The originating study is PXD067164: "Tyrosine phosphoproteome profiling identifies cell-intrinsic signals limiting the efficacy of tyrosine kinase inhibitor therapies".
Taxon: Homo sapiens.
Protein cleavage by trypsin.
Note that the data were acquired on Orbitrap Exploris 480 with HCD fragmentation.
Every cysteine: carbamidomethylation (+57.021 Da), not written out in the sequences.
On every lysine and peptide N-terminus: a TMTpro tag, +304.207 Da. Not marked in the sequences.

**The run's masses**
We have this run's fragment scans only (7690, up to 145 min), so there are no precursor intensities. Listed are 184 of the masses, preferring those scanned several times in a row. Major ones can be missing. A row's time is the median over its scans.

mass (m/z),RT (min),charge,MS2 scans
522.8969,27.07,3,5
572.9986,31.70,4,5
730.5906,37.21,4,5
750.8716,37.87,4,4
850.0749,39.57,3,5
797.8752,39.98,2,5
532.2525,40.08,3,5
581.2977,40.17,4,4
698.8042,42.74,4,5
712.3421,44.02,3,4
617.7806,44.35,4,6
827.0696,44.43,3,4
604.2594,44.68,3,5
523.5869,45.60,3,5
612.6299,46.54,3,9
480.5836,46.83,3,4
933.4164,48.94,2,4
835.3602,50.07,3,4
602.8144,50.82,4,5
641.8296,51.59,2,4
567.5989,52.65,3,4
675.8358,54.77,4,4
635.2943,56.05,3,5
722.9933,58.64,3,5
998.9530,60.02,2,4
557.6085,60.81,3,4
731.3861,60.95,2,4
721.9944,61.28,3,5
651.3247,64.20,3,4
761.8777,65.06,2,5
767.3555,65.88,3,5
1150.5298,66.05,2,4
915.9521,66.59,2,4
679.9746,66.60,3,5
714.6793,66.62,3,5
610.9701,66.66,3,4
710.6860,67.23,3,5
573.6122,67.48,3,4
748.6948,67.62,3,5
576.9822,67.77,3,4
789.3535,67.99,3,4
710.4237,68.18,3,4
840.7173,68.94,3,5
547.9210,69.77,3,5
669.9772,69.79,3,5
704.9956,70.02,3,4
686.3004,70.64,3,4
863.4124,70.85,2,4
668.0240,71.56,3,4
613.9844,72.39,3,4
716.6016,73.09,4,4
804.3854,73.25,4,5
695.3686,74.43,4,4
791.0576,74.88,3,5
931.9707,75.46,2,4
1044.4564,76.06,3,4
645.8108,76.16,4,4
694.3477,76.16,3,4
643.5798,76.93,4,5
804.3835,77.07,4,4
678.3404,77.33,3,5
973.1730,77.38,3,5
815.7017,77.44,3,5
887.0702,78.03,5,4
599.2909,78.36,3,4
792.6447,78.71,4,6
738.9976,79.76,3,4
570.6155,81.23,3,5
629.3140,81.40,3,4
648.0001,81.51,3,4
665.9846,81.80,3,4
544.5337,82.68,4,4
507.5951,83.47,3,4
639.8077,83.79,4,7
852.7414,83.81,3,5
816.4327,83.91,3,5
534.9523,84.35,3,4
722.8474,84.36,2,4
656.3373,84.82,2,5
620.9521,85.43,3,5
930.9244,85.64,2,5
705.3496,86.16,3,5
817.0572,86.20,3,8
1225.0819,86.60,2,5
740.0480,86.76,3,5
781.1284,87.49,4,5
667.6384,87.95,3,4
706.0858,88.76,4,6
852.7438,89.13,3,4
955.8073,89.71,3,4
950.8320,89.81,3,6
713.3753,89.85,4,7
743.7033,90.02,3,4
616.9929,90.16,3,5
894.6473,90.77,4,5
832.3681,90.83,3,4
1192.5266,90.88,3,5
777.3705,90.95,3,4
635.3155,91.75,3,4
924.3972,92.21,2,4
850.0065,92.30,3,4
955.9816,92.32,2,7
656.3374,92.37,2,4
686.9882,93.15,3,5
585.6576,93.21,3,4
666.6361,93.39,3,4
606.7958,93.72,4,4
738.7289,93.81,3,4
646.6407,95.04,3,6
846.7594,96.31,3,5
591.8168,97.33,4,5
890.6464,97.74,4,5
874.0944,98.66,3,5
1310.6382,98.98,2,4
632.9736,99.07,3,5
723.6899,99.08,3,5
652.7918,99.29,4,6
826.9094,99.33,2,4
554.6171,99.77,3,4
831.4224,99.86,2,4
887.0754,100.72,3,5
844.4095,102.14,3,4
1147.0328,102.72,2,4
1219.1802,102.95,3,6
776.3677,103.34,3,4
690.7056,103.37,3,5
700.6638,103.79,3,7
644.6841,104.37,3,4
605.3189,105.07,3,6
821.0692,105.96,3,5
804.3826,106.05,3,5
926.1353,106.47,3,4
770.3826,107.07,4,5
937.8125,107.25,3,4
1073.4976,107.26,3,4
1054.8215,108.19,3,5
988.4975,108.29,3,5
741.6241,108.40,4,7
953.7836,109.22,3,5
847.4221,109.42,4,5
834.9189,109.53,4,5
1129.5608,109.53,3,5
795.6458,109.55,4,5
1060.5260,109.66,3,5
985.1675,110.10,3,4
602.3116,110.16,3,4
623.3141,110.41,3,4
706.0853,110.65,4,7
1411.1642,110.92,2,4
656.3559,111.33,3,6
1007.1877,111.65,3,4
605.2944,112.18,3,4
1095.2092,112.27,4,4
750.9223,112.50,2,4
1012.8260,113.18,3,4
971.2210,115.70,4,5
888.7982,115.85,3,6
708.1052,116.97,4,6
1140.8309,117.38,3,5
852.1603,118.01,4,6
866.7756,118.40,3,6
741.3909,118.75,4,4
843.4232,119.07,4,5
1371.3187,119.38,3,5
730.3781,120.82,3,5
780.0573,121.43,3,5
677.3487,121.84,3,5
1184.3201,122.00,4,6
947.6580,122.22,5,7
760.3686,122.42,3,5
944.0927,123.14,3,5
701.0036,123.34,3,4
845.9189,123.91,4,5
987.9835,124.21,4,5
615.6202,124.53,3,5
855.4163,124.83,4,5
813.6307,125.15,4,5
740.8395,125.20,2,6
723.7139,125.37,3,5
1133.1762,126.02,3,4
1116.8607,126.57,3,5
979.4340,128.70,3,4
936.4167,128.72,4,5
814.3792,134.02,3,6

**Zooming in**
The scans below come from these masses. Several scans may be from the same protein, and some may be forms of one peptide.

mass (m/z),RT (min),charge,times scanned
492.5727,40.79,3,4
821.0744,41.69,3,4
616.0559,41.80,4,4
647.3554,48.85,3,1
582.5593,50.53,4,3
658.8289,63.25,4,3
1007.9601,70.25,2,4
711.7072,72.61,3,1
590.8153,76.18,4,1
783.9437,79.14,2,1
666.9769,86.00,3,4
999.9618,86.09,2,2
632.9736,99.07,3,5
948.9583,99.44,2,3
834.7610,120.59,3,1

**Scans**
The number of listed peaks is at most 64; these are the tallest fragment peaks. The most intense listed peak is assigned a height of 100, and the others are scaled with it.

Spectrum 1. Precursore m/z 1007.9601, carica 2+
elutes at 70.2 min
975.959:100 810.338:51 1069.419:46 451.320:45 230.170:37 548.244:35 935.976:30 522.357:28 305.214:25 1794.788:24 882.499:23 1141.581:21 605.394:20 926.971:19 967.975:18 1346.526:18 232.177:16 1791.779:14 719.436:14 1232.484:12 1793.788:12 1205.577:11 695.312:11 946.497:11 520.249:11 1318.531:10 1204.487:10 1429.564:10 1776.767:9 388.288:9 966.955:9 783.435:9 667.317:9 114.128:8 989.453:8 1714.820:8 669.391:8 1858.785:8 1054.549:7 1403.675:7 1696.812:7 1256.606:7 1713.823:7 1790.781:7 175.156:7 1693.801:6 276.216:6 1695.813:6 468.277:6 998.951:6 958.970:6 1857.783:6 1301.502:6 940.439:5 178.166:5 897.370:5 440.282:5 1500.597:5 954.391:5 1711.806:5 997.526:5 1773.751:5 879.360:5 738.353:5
Proposed peptides:
* Y[+79.9663]FDSGDYNM[+15.9949]AK (near certain)
Fragment assignments: {"intact tag": 305.21, "y_1": 451.32, "a_1": 520.25, "y_2": 522.36, "b_1": 548.24, "y_3-CH4SO": 605.39, "a_2": 667.32, "y_3": 669.39, "b_2": 695.31, "y_4-CH4SO": 719.44, "y_4": 783.44, "b_3": 810.34, "b_4-H2O": 879.36, "y_5-CH4SO": 882.50, "b_4": 897.37, "y_5": 946.50, "b_5": 954.39, "p-H3PO4^2+": 958.97, "p-CH4SO^2+": 975.96, "y_6-CH4SO": 997.53, "p-H2O^2+": 998.95, "y_7-CH4SO": 1054.55, "b_6": 1069.42, "y_8-CH4SO": 1141.58, "a_7": 1204.49, "y_8": 1205.58, "b_7": 1232.48, "y_9-CH4SO": 1256.61, "a_8": 1318.53, "b_8": 1346.53, "y_10-CH4SO": 1403.68, "b_9-CH4SO": 1429.56, "b_10-CH4SO": 1500.60}

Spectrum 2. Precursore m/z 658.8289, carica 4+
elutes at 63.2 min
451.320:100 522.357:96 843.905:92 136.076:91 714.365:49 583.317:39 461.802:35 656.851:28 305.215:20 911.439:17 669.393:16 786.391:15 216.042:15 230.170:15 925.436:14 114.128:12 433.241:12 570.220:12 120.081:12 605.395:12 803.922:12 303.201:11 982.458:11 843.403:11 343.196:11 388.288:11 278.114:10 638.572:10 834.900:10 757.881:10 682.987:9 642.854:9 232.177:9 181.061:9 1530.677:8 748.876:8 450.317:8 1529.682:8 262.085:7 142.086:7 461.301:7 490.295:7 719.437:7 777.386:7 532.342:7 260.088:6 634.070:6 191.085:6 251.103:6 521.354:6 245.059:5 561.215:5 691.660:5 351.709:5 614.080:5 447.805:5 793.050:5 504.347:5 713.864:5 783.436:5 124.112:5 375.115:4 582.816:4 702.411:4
Against scan 1, the neutral mass is about 617.38 Da heavier. Recurring here: that scan's y_1, y_2, y_3 and y_4.
Proposed peptides:
* GQKY[+79.9663]FDSGDYNM[+15.9949]AK (near certain)
Fragment assignments: {"immonium F": 120.08, "immonium Y": 136.08, "immonium Y(ph)": 216.04, "int DSG": 260.09, "int NM[+15.9949]": 262.09, "int YN": 278.11, "intact tag": 305.22, "int DSGD": 375.12, "y_1": 451.32, "b_3^2+": 461.80, "b_2": 490.30, "y_2-H2O": 504.35, "y_2": 522.36, "b_4^2+": 583.32, "y_3-CH4SO": 605.40, "b_5^2+": 656.85, "y_3": 669.39, "b_6^2+": 714.37, "y_4-CH4SO": 719.44, "b_7-H2O^2+": 748.88, "b_7^2+": 757.88, "b_8-H2O^2+": 777.39, "y_4": 783.44, "b_8^2+": 786.39, "b_9-H2O^2+": 834.90, "b_9^2+": 843.91, "b_10^2+": 925.44, "b_11^2+": 982.46}

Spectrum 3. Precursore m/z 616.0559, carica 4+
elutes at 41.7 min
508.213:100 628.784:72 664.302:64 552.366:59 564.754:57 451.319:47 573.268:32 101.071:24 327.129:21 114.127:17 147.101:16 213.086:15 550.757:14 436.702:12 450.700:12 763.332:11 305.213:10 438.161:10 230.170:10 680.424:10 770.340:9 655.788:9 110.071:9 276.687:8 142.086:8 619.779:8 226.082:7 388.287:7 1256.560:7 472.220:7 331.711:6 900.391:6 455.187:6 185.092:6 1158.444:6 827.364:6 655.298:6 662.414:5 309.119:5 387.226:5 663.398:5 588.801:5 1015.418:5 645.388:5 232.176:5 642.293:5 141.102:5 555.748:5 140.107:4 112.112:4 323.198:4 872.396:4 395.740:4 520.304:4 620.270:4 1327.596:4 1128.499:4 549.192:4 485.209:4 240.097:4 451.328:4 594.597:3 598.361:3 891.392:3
Proposed peptides:
* SQY[+79.9663]HDLQAPDNQQTK (near certain)
Fragment assignments: {"immonium Q": 101.07, "immonium H": 110.07, "int PD-CO": 185.09, "int PD": 213.09, "y_2^2+": 276.69, "intact tag": 305.21, "int PDN": 327.13, "y_3-H2O^2+": 331.71, "y_4-H2O^2+": 395.74, "b_4^2+": 450.70, "y_1": 451.32, "int PDNQ": 455.19, "b_5^2+": 508.21, "b_2": 520.30, "y_2": 552.37, "b_6-H2O^2+": 555.75, "b_6^2+": 564.75, "b_7-H2O^2+": 619.78, "b_7-NH3^2+": 620.27, "b_7^2+": 628.78, "b_8-H2O^2+": 655.30, "b_8-NH3^2+": 655.79, "y_3-H2O": 662.41, "y_3-NH3": 663.40, "b_8^2+": 664.30, "y_3": 680.42, "b_3": 763.33, "b_10^2+": 770.34, "b_11^2+": 827.36, "a_4": 872.40, "b_12^2+": 891.39, "b_4": 900.39, "b_5": 1015.42, "b_6": 1128.50, "b_7": 1256.56, "b_8": 1327.60}

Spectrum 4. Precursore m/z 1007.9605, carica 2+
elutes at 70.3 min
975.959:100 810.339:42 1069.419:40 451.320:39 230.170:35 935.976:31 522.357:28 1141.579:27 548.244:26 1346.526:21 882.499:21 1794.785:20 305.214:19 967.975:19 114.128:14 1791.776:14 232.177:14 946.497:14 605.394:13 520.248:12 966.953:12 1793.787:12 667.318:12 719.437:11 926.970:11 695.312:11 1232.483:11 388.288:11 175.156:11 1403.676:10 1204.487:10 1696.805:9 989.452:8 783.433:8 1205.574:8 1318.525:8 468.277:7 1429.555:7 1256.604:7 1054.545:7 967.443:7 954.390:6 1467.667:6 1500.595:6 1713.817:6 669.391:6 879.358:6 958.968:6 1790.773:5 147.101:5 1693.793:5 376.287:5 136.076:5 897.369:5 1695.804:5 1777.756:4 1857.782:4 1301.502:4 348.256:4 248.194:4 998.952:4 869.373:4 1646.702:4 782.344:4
Same precursor as scan 1 and at about the same time. The peaks in common include scan 1's b_7, b_8, y_1, y_2, y_3, y_4, y_5 and y_8.
Proposed peptides:
* Y[+79.9663]FDSGDYNM[+15.9949]AK (near certain)
Fragment assignments: {"immonium Y": 136.08, "intact tag": 305.21, "y_1": 451.32, "a_1": 520.25, "y_2": 522.36, "b_1": 548.24, "y_3-CH4SO": 605.39, "a_2": 667.32, "y_3": 669.39, "b_2": 695.31, "y_4-CH4SO": 719.44, "a_3": 782.34, "y_4": 783.43, "b_3": 810.34, "a_4": 869.37, "b_4-H2O": 879.36, "y_5-CH4SO": 882.50, "b_4": 897.37, "y_5": 946.50, "b_5": 954.39, "p-H3PO4^2+": 958.97, "p-CH4SO^2+": 975.96, "p-H2O^2+": 998.95, "y_7-CH4SO": 1054.55, "b_6": 1069.42, "y_8-CH4SO": 1141.58, "a_7": 1204.49, "y_8": 1205.57, "b_7": 1232.48, "y_9-CH4SO": 1256.60, "a_8": 1318.53, "b_8": 1346.53, "y_10-CH4SO": 1403.68, "b_9-CH4SO": 1429.56, "y_10": 1467.67, "b_10-CH4SO": 1500.60}

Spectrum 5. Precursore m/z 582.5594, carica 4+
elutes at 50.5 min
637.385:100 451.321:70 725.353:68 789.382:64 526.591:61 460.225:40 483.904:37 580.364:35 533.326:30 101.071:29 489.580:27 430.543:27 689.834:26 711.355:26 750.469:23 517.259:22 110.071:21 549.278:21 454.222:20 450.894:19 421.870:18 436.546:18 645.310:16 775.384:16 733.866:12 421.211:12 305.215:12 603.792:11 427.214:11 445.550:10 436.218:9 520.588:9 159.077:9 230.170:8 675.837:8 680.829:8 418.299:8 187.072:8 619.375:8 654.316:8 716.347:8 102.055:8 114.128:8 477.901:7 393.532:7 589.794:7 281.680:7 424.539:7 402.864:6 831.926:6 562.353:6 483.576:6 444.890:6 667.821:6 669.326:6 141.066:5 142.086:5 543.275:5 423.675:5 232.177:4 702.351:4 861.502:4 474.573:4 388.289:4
Proposed peptides:
* IDHY[+79.9663]RHTAAQLGEK (near certain)
Fragment assignments: {"immonium Q": 101.07, "immonium E": 102.06, "immonium H": 110.07, "int GE-CO": 159.08, "int GE": 187.07, "y_2-H2O^2+": 281.68, "intact tag": 305.22, "b_6^3+": 402.86, "b_1": 418.30, "b_7^3+": 436.55, "y_1": 451.32, "b_8^3+": 460.23, "b_9^3+": 483.90, "b_10^3+": 526.59, "b_2": 533.33, "y_2-H2O": 562.35, "y_2": 580.36, "b_6^2+": 603.79, "y_3-H2O": 619.38, "y_3": 637.39, "b_7-H2O^2+": 645.31, "b_7^2+": 654.32, "b_8-H2O^2+": 680.83, "b_8^2+": 689.83, "b_9-H2O^2+": 716.35, "b_9^2+": 725.35, "y_4": 750.47, "b_10^2+": 789.38, "y_5-NH3": 861.50}

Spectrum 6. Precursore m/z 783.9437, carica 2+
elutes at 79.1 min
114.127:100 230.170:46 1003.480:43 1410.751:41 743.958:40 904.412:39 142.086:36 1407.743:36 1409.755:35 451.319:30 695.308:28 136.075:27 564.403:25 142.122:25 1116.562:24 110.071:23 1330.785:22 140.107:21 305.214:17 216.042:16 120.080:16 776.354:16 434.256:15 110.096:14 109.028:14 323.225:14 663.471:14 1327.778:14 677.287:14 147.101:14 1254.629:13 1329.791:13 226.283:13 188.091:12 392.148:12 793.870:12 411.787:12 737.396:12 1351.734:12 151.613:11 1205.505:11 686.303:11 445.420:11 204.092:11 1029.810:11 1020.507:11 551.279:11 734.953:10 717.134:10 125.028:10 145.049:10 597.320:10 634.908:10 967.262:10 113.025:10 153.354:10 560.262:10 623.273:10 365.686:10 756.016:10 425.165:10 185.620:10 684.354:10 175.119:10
Proposed peptides:
* EY[+79.9663]VQVLK (near certain)
Fragment assignments: {"immonium Y": 136.08, "immonium Y(ph)": 216.04, "intact tag": 305.21, "b_1": 434.26, "y_1": 451.32, "y_2": 564.40, "y_3": 663.47, "b_2": 677.29, "p-H3PO4^2+": 734.95, "b_3": 776.35, "b_4": 904.41, "b_5": 1003.48, "b_6": 1116.56}

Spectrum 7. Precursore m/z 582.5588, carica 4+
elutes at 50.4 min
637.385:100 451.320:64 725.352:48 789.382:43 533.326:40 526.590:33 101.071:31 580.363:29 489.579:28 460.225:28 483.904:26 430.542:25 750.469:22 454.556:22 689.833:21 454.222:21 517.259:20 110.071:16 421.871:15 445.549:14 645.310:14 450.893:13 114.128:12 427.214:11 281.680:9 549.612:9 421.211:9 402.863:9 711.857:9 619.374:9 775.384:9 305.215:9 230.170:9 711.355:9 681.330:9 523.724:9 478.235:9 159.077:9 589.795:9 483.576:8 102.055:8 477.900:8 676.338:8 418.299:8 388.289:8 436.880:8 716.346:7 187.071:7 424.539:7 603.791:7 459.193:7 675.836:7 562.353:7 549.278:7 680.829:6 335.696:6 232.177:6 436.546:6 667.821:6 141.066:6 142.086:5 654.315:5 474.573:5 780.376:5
Same precursor as scan 5 and at about the same time. The peaks in common include that scan's b_9^2+, b_9^3+, b_10^2+, b_10^3+, y_1, y_2, y_3 and y_4.
Proposed peptides:
* IDHY[+79.9663]RHTAAQLGEK (near certain)
Fragment assignments: {"immonium Q": 101.07, "immonium E": 102.06, "immonium H": 110.07, "int GE-CO": 159.08, "int GE": 187.07, "y_2-H2O^2+": 281.68, "intact tag": 305.22, "b_3^2+": 335.70, "b_6^3+": 402.86, "b_1": 418.30, "b_7^3+": 436.55, "b_7^3+ 13C": 436.88, "y_1": 451.32, "b_8^3+": 460.23, "y_13^4+": 478.24, "b_9^3+": 483.90, "b_10^3+": 526.59, "b_2": 533.33, "y_2-H2O": 562.35, "y_2": 580.36, "b_6^2+": 603.79, "y_3-H2O": 619.37, "y_3": 637.39, "b_7-H2O^2+": 645.31, "b_7^2+": 654.32, "b_8-H2O^2+": 680.83, "b_8-H2O^2+ 13C": 681.33, "b_8^2+": 689.83, "b_9-H2O^2+": 716.35, "b_9^2+": 725.35, "y_4": 750.47, "b_10-H2O^2+": 780.38, "b_10^2+": 789.38}

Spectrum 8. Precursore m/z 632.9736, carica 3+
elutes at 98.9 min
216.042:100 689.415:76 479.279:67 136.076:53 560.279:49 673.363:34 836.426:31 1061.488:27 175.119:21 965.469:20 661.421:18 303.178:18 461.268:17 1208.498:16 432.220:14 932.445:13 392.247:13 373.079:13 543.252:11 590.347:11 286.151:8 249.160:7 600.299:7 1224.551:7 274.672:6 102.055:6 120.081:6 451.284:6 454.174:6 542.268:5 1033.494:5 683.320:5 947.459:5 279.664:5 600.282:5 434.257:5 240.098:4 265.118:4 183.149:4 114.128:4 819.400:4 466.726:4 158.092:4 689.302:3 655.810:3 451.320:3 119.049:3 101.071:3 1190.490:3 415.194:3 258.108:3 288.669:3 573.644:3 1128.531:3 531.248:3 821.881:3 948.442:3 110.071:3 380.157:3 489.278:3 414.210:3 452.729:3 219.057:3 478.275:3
Proposed peptides:
* SSPLY[+79.9663]EYIQEQR (near certain)
Fragment assignments: {"immonium Q": 101.07, "immonium E": 102.06, "immonium Y": 136.08, "y_1-NH3": 158.09, "y_1": 175.12, "immonium Y(ph)": 216.04, "int QE-H2O": 240.10, "int QE": 258.11, "y_2-NH3": 286.15, "y_2": 303.18, "int Y[+79.9663]E": 373.08, "b_1": 392.25, "y_3-H2O": 414.21, "y_3-NH3": 415.19, "y_3": 432.22, "a_2": 451.28, "int PLY[+79.9663]": 454.17, "b_2-H2O": 461.27, "b_2": 479.28, "y_4-H2O": 542.27, "y_4-NH3": 543.25, "y_4": 560.28, "a_4": 661.42, "y_5": 673.36, "b_4": 689.42, "y_6-NH3": 819.40, "y_6": 836.43, "b_5": 932.45, "y_7-H2O": 947.46, "y_7-NH3": 948.44, "y_7": 965.47, "a_6": 1033.49, "b_6": 1061.49, "y_8-H2O": 1190.49, "y_8": 1208.50, "b_7": 1224.55}

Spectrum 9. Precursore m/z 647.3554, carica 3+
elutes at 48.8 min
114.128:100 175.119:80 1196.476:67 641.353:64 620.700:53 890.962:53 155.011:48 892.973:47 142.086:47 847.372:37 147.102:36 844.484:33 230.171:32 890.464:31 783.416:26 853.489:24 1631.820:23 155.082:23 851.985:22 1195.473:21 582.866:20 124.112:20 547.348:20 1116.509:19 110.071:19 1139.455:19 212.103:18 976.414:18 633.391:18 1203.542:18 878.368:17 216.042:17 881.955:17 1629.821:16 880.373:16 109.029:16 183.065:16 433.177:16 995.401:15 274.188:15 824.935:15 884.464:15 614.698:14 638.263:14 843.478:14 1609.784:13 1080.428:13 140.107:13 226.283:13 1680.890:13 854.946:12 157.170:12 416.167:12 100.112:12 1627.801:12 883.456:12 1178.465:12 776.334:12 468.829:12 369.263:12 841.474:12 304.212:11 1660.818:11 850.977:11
Proposed peptides:
* KNLEATY[+79.9663]GTVR (near certain)
Fragment assignments: {"y_1": 175.12, "immonium Y(ph)": 216.04, "y_2": 274.19, "b_1^2+": 369.26, "b_4^2+": 547.35, "b_5^2+": 582.87, "p-H3PO4^3+": 614.70, "b_6^2+": 633.39, "p-H2O^3+": 641.35, "y_6": 776.33, "b_8^2+": 783.42, "b_9-H2O^2+": 824.94, "y_7": 847.37, "y_8": 976.41, "y_10": 1203.54}

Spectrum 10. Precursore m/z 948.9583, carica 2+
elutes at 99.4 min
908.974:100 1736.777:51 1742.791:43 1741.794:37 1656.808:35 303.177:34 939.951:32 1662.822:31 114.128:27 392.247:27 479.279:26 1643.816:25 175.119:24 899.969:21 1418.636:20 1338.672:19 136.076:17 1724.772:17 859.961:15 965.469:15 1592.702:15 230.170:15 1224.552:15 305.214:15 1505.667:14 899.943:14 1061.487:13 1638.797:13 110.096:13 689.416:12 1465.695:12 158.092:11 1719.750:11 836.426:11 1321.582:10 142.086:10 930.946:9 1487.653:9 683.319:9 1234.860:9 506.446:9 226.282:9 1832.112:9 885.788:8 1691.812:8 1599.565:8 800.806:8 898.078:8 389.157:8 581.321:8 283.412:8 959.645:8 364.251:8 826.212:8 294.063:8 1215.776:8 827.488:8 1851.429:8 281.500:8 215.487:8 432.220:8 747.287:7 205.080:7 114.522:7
Same neutral mass as scan 8, in a different charge state. Shared peaks include scan 8's b_4, b_6, b_7, y_1, y_2, y_3, y_6 and y_7.
Proposed peptides:
* SSPLY[+79.9663]EYIQEQR (near certain)
Fragment assignments: {"immonium Y": 136.08, "y_1-NH3": 158.09, "y_1": 175.12, "y_2": 303.18, "intact tag": 305.21, "a_1": 364.25, "b_1": 392.25, "y_3": 432.22, "b_2": 479.28, "b_4": 689.42, "y_6": 836.43, "p-H3PO4^2+": 899.97, "p-H2O^2+": 939.95, "y_7": 965.47, "b_6": 1061.49, "b_7": 1224.55, "y_9": 1321.58, "y_10": 1418.64, "b_9": 1465.70, "y_11-H2O": 1487.65, "y_11": 1505.67}

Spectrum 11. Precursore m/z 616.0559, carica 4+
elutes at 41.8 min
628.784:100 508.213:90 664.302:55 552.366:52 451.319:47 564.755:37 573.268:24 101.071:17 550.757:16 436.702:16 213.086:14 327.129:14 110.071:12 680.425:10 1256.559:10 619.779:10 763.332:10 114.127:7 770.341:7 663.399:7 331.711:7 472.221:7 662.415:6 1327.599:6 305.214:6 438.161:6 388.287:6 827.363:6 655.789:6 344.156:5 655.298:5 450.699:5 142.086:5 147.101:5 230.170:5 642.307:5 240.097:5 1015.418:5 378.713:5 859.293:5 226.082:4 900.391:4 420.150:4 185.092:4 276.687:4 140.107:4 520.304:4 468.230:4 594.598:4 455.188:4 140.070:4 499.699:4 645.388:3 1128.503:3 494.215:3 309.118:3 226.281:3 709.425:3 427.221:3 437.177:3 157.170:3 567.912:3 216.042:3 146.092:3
The same precursor as scan 3 and at about the same time. Recurring here: scan 3's b_8, b_8^2+, b_10^2+, b_11^2+, y_1, y_2, y_2^2+ and y_3.
Proposed peptides:
* SQY[+79.9663]HDLQAPDNQQTK (near certain)
Fragment assignments: {"immonium Q": 101.07, "immonium H": 110.07, "int PD-CO": 185.09, "int PD": 213.09, "immonium Y(ph)": 216.04, "y_2^2+": 276.69, "intact tag": 305.21, "int PDN": 327.13, "y_3-H2O^2+": 331.71, "b_4^2+": 450.70, "y_1": 451.32, "int PDNQ": 455.19, "b_5-NH3^2+": 499.70, "b_5^2+": 508.21, "b_2": 520.30, "y_2": 552.37, "b_6^2+": 564.76, "b_7-H2O^2+": 619.78, "b_7^2+": 628.78, "b_8-H2O^2+": 655.30, "b_8-NH3^2+": 655.79, "y_3-H2O": 662.42, "y_3-NH3": 663.40, "b_8^2+": 664.30, "y_3": 680.43, "b_3": 763.33, "b_10^2+": 770.34, "b_11^2+": 827.36, "b_4": 900.39, "b_5": 1015.42, "b_6": 1128.50, "b_7": 1256.56, "b_8": 1327.60}

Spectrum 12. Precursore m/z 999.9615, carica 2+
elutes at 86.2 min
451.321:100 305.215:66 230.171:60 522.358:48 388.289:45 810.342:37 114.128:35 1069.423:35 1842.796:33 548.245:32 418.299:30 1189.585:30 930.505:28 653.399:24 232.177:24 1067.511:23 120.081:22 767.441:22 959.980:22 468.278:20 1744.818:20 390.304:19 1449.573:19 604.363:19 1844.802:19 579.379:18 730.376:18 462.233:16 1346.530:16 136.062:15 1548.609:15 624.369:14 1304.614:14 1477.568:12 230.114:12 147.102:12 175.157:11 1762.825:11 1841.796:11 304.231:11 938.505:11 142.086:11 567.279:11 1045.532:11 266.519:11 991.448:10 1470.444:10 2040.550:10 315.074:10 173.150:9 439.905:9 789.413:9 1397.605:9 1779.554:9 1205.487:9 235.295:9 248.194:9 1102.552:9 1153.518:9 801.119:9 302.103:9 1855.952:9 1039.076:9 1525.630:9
Relative to scan 1, this peptide measures about 16.00 Da lighter. Recurring here: that scan's b_1, b_3, b_6, b_8, y_1 and y_2. Moved by the same mass: that scan's y_3 to 653.40, y_4 to 767.44, y_5 to 930.51, y_8 to 1189.59.
Proposed peptides:
* Y[+79.9663]FDSGDYNMAK (near certain)
Fragment assignments: {"immonium F": 120.08, "intact tag": 305.22, "y_1": 451.32, "y_2": 522.36, "b_1": 548.25, "y_3": 653.40, "y_4": 767.44, "b_3": 810.34, "y_5": 930.51, "p-NH3^2+": 991.45, "y_6": 1045.53, "b_6": 1069.42, "y_7": 1102.55, "y_8": 1189.59, "y_9": 1304.61, "b_8": 1346.53, "a_9": 1449.57, "b_9": 1477.57, "b_10": 1548.61}

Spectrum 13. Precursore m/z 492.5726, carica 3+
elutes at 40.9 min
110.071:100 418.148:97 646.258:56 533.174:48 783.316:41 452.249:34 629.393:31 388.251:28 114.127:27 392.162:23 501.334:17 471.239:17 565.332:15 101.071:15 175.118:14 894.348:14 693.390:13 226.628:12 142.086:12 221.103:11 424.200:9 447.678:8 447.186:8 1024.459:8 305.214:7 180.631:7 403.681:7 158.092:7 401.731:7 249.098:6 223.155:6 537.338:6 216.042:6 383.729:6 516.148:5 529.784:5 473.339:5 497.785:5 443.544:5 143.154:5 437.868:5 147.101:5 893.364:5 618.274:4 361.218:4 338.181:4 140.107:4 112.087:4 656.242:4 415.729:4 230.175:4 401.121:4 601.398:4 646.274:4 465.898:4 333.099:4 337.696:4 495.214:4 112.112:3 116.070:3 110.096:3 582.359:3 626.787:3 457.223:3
Proposed peptides:
* M[+15.9949]LQHIDY[+79.9663]R (near certain)
Fragment assignments: {"immonium Q": 101.07, "immonium H": 110.07, "immonium R-NH3": 112.09, "y_1-NH3": 158.09, "y_1": 175.12, "immonium Y(ph)": 216.04, "intact tag": 305.21, "y_5^2+": 392.16, "y_2-NH3": 401.12, "b_4^2+": 415.73, "y_2": 418.15, "y_6-H2O^2+": 447.19, "y_6-NH3^2+": 447.68, "b_1": 452.25, "p-CH4SO^3+": 471.24, "b_2-CH4SO": 501.33, "y_3-NH3": 516.15, "b_6^2+": 529.78, "y_3": 533.17, "a_2": 537.34, "b_2": 565.33, "b_3-CH4SO": 629.39, "y_4": 646.26, "b_3": 693.39, "y_5": 783.32, "y_6-H2O": 893.36, "y_6-NH3": 894.35, "y_7": 1024.46}

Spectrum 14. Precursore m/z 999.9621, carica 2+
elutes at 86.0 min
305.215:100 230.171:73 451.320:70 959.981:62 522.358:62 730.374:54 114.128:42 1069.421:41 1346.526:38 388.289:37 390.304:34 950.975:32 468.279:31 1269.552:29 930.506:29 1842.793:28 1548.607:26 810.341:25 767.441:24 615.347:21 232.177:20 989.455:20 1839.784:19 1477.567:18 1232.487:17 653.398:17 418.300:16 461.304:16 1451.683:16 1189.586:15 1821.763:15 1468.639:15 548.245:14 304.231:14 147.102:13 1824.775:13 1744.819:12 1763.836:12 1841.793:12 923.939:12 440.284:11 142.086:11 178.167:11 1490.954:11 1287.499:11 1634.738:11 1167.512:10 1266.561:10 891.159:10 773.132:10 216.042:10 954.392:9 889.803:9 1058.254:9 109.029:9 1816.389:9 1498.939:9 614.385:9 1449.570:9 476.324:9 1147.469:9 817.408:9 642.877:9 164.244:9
Same precursor as scan 12 and at about the same time. Recurring here: that scan's b_9, b_10, y_1, y_2, y_3, y_4, y_5 and y_8.
Proposed peptides:
* Y[+79.9663]FDSGDYNMAK (very likely)
Fragment assignments: {"immonium Y(ph)": 216.04, "intact tag": 305.22, "y_1": 451.32, "y_2": 522.36, "b_1": 548.25, "y_3": 653.40, "y_4": 767.44, "b_3": 810.34, "y_5": 930.51, "p-H3PO4^2+": 950.98, "b_5": 954.39, "b_6": 1069.42, "y_8": 1189.59, "b_7": 1232.49, "b_8": 1346.53, "a_9": 1449.57, "y_10": 1451.68, "b_9": 1477.57, "b_10": 1548.61}

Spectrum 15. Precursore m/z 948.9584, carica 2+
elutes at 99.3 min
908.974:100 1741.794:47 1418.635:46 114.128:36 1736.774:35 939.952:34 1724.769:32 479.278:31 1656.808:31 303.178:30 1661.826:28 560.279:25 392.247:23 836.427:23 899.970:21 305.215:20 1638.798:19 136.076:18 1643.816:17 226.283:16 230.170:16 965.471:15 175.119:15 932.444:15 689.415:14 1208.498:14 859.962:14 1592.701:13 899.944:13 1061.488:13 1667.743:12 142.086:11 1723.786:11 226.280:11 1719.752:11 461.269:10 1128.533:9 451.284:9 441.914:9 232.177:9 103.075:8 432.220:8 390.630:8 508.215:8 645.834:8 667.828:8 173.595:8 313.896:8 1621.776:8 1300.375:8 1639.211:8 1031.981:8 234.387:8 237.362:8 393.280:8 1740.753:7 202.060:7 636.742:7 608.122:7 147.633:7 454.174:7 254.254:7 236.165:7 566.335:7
Same precursor as scan 10 and at about the same time. The peaks in common include scan 10's b_4, b_6, y_1, y_2, y_3, y_6, y_7 and y_10.
Proposed peptides:
* SSPLY[+79.9663]EYIQEQR (near certain)
Fragment assignments: {"immonium Y": 136.08, "y_1": 175.12, "y_2": 303.18, "intact tag": 305.22, "b_1": 392.25, "y_3": 432.22, "a_2": 451.28, "int PLY[+79.9663]": 454.17, "b_2-H2O": 461.27, "b_2": 479.28, "y_4": 560.28, "b_4": 689.42, "y_6": 836.43, "p-H3PO4^2+": 899.97, "b_5": 932.44, "p-H2O^2+": 939.95, "y_7": 965.47, "b_6": 1061.49, "y_8": 1208.50, "y_10": 1418.64}

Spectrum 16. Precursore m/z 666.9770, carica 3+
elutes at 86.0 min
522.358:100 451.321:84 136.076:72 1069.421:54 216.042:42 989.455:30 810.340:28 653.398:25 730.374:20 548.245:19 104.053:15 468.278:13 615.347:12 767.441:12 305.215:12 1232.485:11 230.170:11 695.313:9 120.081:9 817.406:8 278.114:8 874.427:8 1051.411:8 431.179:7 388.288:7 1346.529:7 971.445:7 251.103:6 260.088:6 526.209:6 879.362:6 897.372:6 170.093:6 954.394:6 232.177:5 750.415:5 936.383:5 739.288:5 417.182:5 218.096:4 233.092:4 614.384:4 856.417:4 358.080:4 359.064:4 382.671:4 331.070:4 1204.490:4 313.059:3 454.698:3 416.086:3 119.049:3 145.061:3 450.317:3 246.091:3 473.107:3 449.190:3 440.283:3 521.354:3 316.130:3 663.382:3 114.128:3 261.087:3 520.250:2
The same neutral mass as scan 14, at another charge and at about the same time. The peaks in common include that scan's b_5, b_6, b_7, b_8, y_1, y_2, y_3 and y_4.
Proposed peptides:
* Y[+79.9663]FDSGDYNMAK (near certain)
Fragment assignments: {"immonium M": 104.05, "immonium F": 120.08, "immonium Y": 136.08, "int SG": 145.06, "immonium Y(ph)": 216.04, "int NM-CO": 218.10, "int NM": 246.09, "int DSG": 260.09, "int YN": 278.11, "intact tag": 305.22, "y_1": 451.32, "a_1": 520.25, "y_2": 522.36, "b_1": 548.25, "y_3": 653.40, "b_2": 695.31, "y_4-NH3": 750.42, "y_4": 767.44, "b_3": 810.34, "b_4-H2O": 879.36, "b_4": 897.37, "b_5-H2O": 936.38, "b_5": 954.39, "b_6-H2O": 1051.41, "b_6": 1069.42, "a_7": 1204.49, "b_7": 1232.49, "b_8": 1346.53}

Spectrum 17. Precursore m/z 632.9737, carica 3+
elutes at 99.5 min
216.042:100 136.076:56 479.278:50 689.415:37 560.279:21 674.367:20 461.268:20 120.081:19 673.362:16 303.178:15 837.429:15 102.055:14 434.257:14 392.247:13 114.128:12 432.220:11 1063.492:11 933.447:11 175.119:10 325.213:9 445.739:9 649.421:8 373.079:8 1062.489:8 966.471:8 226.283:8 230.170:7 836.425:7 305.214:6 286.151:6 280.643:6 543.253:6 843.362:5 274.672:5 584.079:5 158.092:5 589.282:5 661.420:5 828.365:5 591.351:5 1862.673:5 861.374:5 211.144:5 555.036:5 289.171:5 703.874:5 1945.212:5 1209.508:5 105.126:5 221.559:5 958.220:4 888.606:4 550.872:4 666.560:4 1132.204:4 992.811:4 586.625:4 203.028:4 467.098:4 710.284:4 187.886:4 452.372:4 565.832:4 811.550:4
Same precursor as scan 8. Shared peaks include scan 8's b_2, b_4, y_1, y_2, y_3, y_4, y_5 and y_6.
Proposed peptides:
* SSPLY[+79.9663]EYIQEQR (very likely)
Fragment assignments: {"immonium E": 102.06, "immonium Y": 136.08, "y_1-NH3": 158.09, "y_1": 175.12, "immonium Y(ph)": 216.04, "y_4^2+": 280.64, "y_2-NH3": 286.15, "y_2": 303.18, "intact tag": 305.21, "b_1": 392.25, "y_3": 432.22, "b_2-H2O": 461.27, "b_2": 479.28, "y_4-NH3": 543.25, "y_4": 560.28, "a_4": 661.42, "y_5": 673.36, "b_4": 689.42, "y_6": 836.43}

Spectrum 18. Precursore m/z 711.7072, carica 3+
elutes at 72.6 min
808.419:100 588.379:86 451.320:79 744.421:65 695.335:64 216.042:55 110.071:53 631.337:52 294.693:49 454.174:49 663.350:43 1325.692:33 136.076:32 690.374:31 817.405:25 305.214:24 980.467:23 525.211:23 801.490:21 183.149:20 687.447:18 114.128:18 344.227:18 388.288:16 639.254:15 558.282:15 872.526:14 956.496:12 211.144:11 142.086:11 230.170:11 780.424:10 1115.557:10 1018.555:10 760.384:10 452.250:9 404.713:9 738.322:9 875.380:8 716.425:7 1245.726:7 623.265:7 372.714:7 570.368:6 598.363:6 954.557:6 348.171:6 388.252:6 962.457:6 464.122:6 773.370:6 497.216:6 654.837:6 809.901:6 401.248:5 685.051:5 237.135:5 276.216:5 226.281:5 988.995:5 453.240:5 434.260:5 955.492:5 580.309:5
Proposed peptides:
* M[+15.9949]QDIPIY[+79.9663]ANVHK (near certain)
Fragment assignments: {"immonium H": 110.07, "immonium Y": 136.08, "int IP-CO": 183.15, "int IP": 211.14, "immonium Y(ph)": 216.04, "int VH": 237.14, "y_2^2+": 294.69, "intact tag": 305.21, "y_3^2+": 344.23, "y_4^2+": 401.25, "y_1": 451.32, "b_1": 452.25, "int PIY[+79.9663]": 454.17, "int PIY[+79.9663]A": 525.21, "y_6^2+": 558.28, "y_2-H2O": 570.37, "b_2": 580.31, "y_2": 588.38, "b_3-CH4SO": 631.34, "int PIY[+79.9663]AN": 639.25, "y_8-NH3^2+": 654.84, "y_8^2+": 663.35, "y_3": 687.45, "p-CH4SO^3+": 690.37, "b_3": 695.34, "int PIY[+79.9663]ANV": 738.32, "b_4-CH4SO": 744.42, "a_4": 780.42, "y_4": 801.49, "b_4": 808.42, "y_5": 872.53, "b_6-CH4SO": 954.56, "b_6": 1018.56, "y_6": 1115.56, "y_8": 1325.69}

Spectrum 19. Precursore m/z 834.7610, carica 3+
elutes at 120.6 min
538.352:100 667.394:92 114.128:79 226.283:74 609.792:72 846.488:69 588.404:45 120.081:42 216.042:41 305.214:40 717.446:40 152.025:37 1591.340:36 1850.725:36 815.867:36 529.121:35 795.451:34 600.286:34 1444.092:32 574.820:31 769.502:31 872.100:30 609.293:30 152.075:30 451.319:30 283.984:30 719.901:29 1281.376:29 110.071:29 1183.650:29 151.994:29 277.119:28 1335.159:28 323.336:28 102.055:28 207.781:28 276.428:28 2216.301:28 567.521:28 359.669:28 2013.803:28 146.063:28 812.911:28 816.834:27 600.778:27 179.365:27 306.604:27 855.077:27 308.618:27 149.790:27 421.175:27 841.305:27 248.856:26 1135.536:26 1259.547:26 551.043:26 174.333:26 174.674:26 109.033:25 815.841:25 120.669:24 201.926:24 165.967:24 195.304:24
Proposed peptides:
* GLLEEQY[+79.9663]FELTQESK (near certain)
Fragment assignments: {"immonium E": 102.06, "immonium F": 120.08, "immonium Y(ph)": 216.04, "intact tag": 305.21, "y_1": 451.32, "y_2": 538.35, "b_3": 588.40, "y_3": 667.39, "b_4": 717.45, "y_4": 795.45, "b_5": 846.49}

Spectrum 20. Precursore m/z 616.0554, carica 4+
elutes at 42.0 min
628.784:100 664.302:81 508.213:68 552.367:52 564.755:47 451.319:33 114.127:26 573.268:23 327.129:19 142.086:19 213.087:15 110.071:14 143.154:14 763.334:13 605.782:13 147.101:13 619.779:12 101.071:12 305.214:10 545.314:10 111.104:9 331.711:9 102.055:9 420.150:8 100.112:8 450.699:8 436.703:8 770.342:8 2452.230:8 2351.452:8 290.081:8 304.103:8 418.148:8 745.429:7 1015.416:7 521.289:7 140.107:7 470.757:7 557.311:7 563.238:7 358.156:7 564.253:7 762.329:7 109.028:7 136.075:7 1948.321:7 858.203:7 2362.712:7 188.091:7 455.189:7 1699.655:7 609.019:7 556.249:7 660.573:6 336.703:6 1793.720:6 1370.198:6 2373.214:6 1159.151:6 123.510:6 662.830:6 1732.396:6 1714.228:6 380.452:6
Same precursor as scan 3 and at about the same time. The peaks in common include that scan's b_5, b_5^2+, b_6^2+, b_7^2+, b_8^2+, b_10^2+, y_1 and y_2.
Proposed peptides:
* SQY[+79.9663]HDLQAPDNQQTK (near certain)
Fragment assignments: {"immonium Q": 101.07, "immonium H": 110.07, "immonium Y": 136.08, "int PD": 213.09, "intact tag": 305.21, "int PDN": 327.13, "y_3-H2O^2+": 331.71, "b_4^2+": 450.70, "y_1": 451.32, "int PDNQ": 455.19, "b_5^2+": 508.21, "y_2": 552.37, "b_6^2+": 564.76, "b_7-H2O^2+": 619.78, "b_7^2+": 628.78, "b_8^2+": 664.30, "b_3": 763.33, "b_10^2+": 770.34, "b_5": 1015.42}

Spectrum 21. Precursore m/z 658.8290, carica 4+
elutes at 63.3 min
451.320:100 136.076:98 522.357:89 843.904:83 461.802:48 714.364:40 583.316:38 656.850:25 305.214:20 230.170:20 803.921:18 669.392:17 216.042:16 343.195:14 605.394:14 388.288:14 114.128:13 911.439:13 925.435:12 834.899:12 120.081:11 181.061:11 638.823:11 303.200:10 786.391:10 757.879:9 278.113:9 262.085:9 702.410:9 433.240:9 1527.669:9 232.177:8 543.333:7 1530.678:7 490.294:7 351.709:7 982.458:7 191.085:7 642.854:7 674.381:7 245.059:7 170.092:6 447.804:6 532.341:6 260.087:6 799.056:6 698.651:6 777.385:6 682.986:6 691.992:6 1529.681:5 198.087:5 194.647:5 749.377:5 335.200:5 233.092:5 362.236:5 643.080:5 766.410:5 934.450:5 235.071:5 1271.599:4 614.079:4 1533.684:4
The same precursor as scan 2 and at about the same time. The peaks in common include scan 2's b_7^2+, b_8^2+, b_9^2+, b_10^2+, b_11^2+, y_1, y_2 and y_3.
Proposed peptides:
* GQKY[+79.9663]FDSGDYNM[+15.9949]AK (near certain)
Fragment assignments: {"immonium F": 120.08, "immonium Y": 136.08, "immonium Y(ph)": 216.04, "int DSG": 260.09, "int NM[+15.9949]": 262.09, "int YN": 278.11, "y_3-CH4SO^2+": 303.20, "intact tag": 305.21, "y_3^2+": 335.20, "b_1": 362.24, "y_1": 451.32, "b_3^2+": 461.80, "b_2": 490.29, "y_2": 522.36, "b_4^2+": 583.32, "y_3-CH4SO": 605.39, "b_5^2+": 656.85, "y_3": 669.39, "b_6^2+": 714.36, "b_7^2+": 757.88, "y_4-NH3": 766.41, "b_8-H2O^2+": 777.39, "b_8^2+": 786.39, "b_9-H2O^2+": 834.90, "b_9^2+": 843.90, "b_10^2+": 925.44, "b_11^2+": 982.46}

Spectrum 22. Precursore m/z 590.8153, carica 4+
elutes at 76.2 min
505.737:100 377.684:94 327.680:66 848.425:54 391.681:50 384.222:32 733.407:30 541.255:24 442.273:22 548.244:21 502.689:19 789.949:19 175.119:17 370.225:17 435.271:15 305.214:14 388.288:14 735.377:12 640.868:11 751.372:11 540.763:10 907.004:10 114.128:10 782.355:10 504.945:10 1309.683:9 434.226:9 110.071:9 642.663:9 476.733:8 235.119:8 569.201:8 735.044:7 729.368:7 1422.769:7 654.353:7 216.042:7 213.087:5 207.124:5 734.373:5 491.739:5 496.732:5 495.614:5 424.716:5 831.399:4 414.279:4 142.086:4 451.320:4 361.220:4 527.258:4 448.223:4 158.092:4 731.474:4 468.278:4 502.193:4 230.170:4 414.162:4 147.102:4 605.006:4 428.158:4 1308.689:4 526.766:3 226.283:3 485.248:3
Proposed peptides:
* Y[+79.9663]PHLGQKPGGSDFLR (near certain)
Fragment assignments: {"immonium H": 110.07, "y_1-NH3": 158.09, "y_1": 175.12, "immonium Y(ph)": 216.04, "intact tag": 305.21, "b_3^2+": 391.68, "int PGGSD": 414.16, "y_8^2+": 424.72, "y_3": 435.27, "b_4^2+": 448.22, "b_5^2+": 476.73, "b_7^3+": 504.95, "b_6^2+": 540.76, "b_1": 548.24, "y_14^3+": 605.01, "y_9^2+": 640.87, "b_12^3+": 642.66, "int LGQK": 731.47, "y_11^2+": 733.41, "y_7": 751.37, "b_3": 782.36, "y_12^2+": 789.95, "y_8-NH3": 831.40, "y_8": 848.43, "y_14^2+": 907.00}

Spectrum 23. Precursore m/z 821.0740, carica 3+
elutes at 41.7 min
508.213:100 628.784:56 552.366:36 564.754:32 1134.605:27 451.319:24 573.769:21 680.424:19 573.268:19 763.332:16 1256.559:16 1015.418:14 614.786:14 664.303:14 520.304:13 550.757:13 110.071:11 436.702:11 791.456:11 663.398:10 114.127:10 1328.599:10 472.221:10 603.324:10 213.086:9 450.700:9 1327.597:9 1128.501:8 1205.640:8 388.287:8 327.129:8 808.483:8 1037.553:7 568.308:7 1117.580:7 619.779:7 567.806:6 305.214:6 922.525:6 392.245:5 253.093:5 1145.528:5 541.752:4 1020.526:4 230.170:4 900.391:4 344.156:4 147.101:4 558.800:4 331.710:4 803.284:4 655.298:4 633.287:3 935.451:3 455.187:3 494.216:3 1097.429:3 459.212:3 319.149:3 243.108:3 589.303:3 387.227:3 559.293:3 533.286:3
The same neutral mass as scan 3, in a different charge state and at about the same time. The peaks in common include that scan's b_6^2+, b_7, b_7^2+, b_8, b_8^2+, y_1, y_2 and y_3.
Proposed peptides:
* SQY[+79.9663]HDLQAPDNQQTK (near certain)
Fragment assignments: {"immonium H": 110.07, "int PD": 213.09, "int NQ": 243.11, "int HD": 253.09, "intact tag": 305.21, "int PDN": 327.13, "y_3-H2O^2+": 331.71, "b_1": 392.25, "b_4^2+": 450.70, "y_1": 451.32, "int PDNQ": 455.19, "b_5^2+": 508.21, "b_2": 520.30, "y_2": 552.37, "y_7-H2O^2+": 558.80, "y_7-NH3^2+": 559.29, "b_6^2+": 564.75, "y_7^2+": 567.81, "y_7^2+ 13C": 568.31, "y_8^2+": 603.32, "b_7-H2O^2+": 619.78, "b_7^2+": 628.78, "b_8-H2O^2+": 655.30, "y_3-NH3": 663.40, "b_8^2+": 664.30, "y_3": 680.42, "b_3": 763.33, "y_4-NH3": 791.46, "y_4": 808.48, "b_4": 900.39, "y_5": 922.53, "b_5": 1015.42, "y_6-NH3": 1020.53, "y_6": 1037.55, "y_7-NH3": 1117.58, "b_6": 1128.50, "y_7": 1134.61, "y_8": 1205.64, "b_7": 1256.56, "b_8": 1327.60, "b_8 13C": 1328.60}

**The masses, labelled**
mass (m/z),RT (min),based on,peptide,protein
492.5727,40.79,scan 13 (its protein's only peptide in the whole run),M[+15.9949]LQHIDY[+79.9663]R,SNRPB (or a close relative) (rests on one peptide)
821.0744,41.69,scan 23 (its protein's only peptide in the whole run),SQY[+79.9663]HDLQAPDNQQTK,SH2D4A (rests on one peptide)
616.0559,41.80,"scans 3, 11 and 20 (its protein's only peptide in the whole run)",SQY[+79.9663]HDLQAPDNQQTK,SH2D4A (rests on one peptide)
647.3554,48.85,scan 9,KNLEATY[+79.9663]GTVR,ANKRD26
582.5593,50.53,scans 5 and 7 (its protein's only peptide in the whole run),IDHY[+79.9663]RHTAAQLGEK,SLC12A2 (rests on one peptide)
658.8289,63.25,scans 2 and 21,GQKY[+79.9663]FDSGDYNM[+15.9949]AK,ARPP19 (or a close relative)
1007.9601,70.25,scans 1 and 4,Y[+79.9663]FDSGDYNM[+15.9949]AK,ARPP19 (or a close relative)
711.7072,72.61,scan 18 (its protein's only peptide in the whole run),M[+15.9949]QDIPIY[+79.9663]ANVHK,ARAP2 (rests on one peptide)
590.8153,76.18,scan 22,Y[+79.9663]PHLGQKPGGSDFLR,ARPP19
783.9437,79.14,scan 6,EY[+79.9663]VQVLK,ANKRD26
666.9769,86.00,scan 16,Y[+79.9663]FDSGDYNMAK,ARPP19 (or a close relative)
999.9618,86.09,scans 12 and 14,Y[+79.9663]FDSGDYNMAK,ARPP19 (or a close relative)
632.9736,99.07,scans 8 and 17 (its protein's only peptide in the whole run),SSPLY[+79.9663]EYIQEQR,TCHH (rests on one peptide)
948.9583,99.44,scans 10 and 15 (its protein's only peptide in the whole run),SSPLY[+79.9663]EYIQEQR,TCHH (rests on one peptide)
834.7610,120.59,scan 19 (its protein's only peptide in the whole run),GLLEEQY[+79.9663]FELTQESK,ROCK1 (rests on one peptide)

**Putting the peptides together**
- Scans 1, 2, 4, 12, 14, 16, 21 and 22: 3 peptides of cAMP-regulated phosphoprotein 19 (ARPP19, P56211). These scans cover residues 36-50 and 56-69 of its 112 residues. 2 of the peptides could also come from a close relative.
- Scans 6 and 9: 2 peptides of Ankyrin repeat domain-containing protein 26 (ANKRD26, Q9UPS8). These scans cover residues 290-300 and 1699-1705 of its 1710 residues.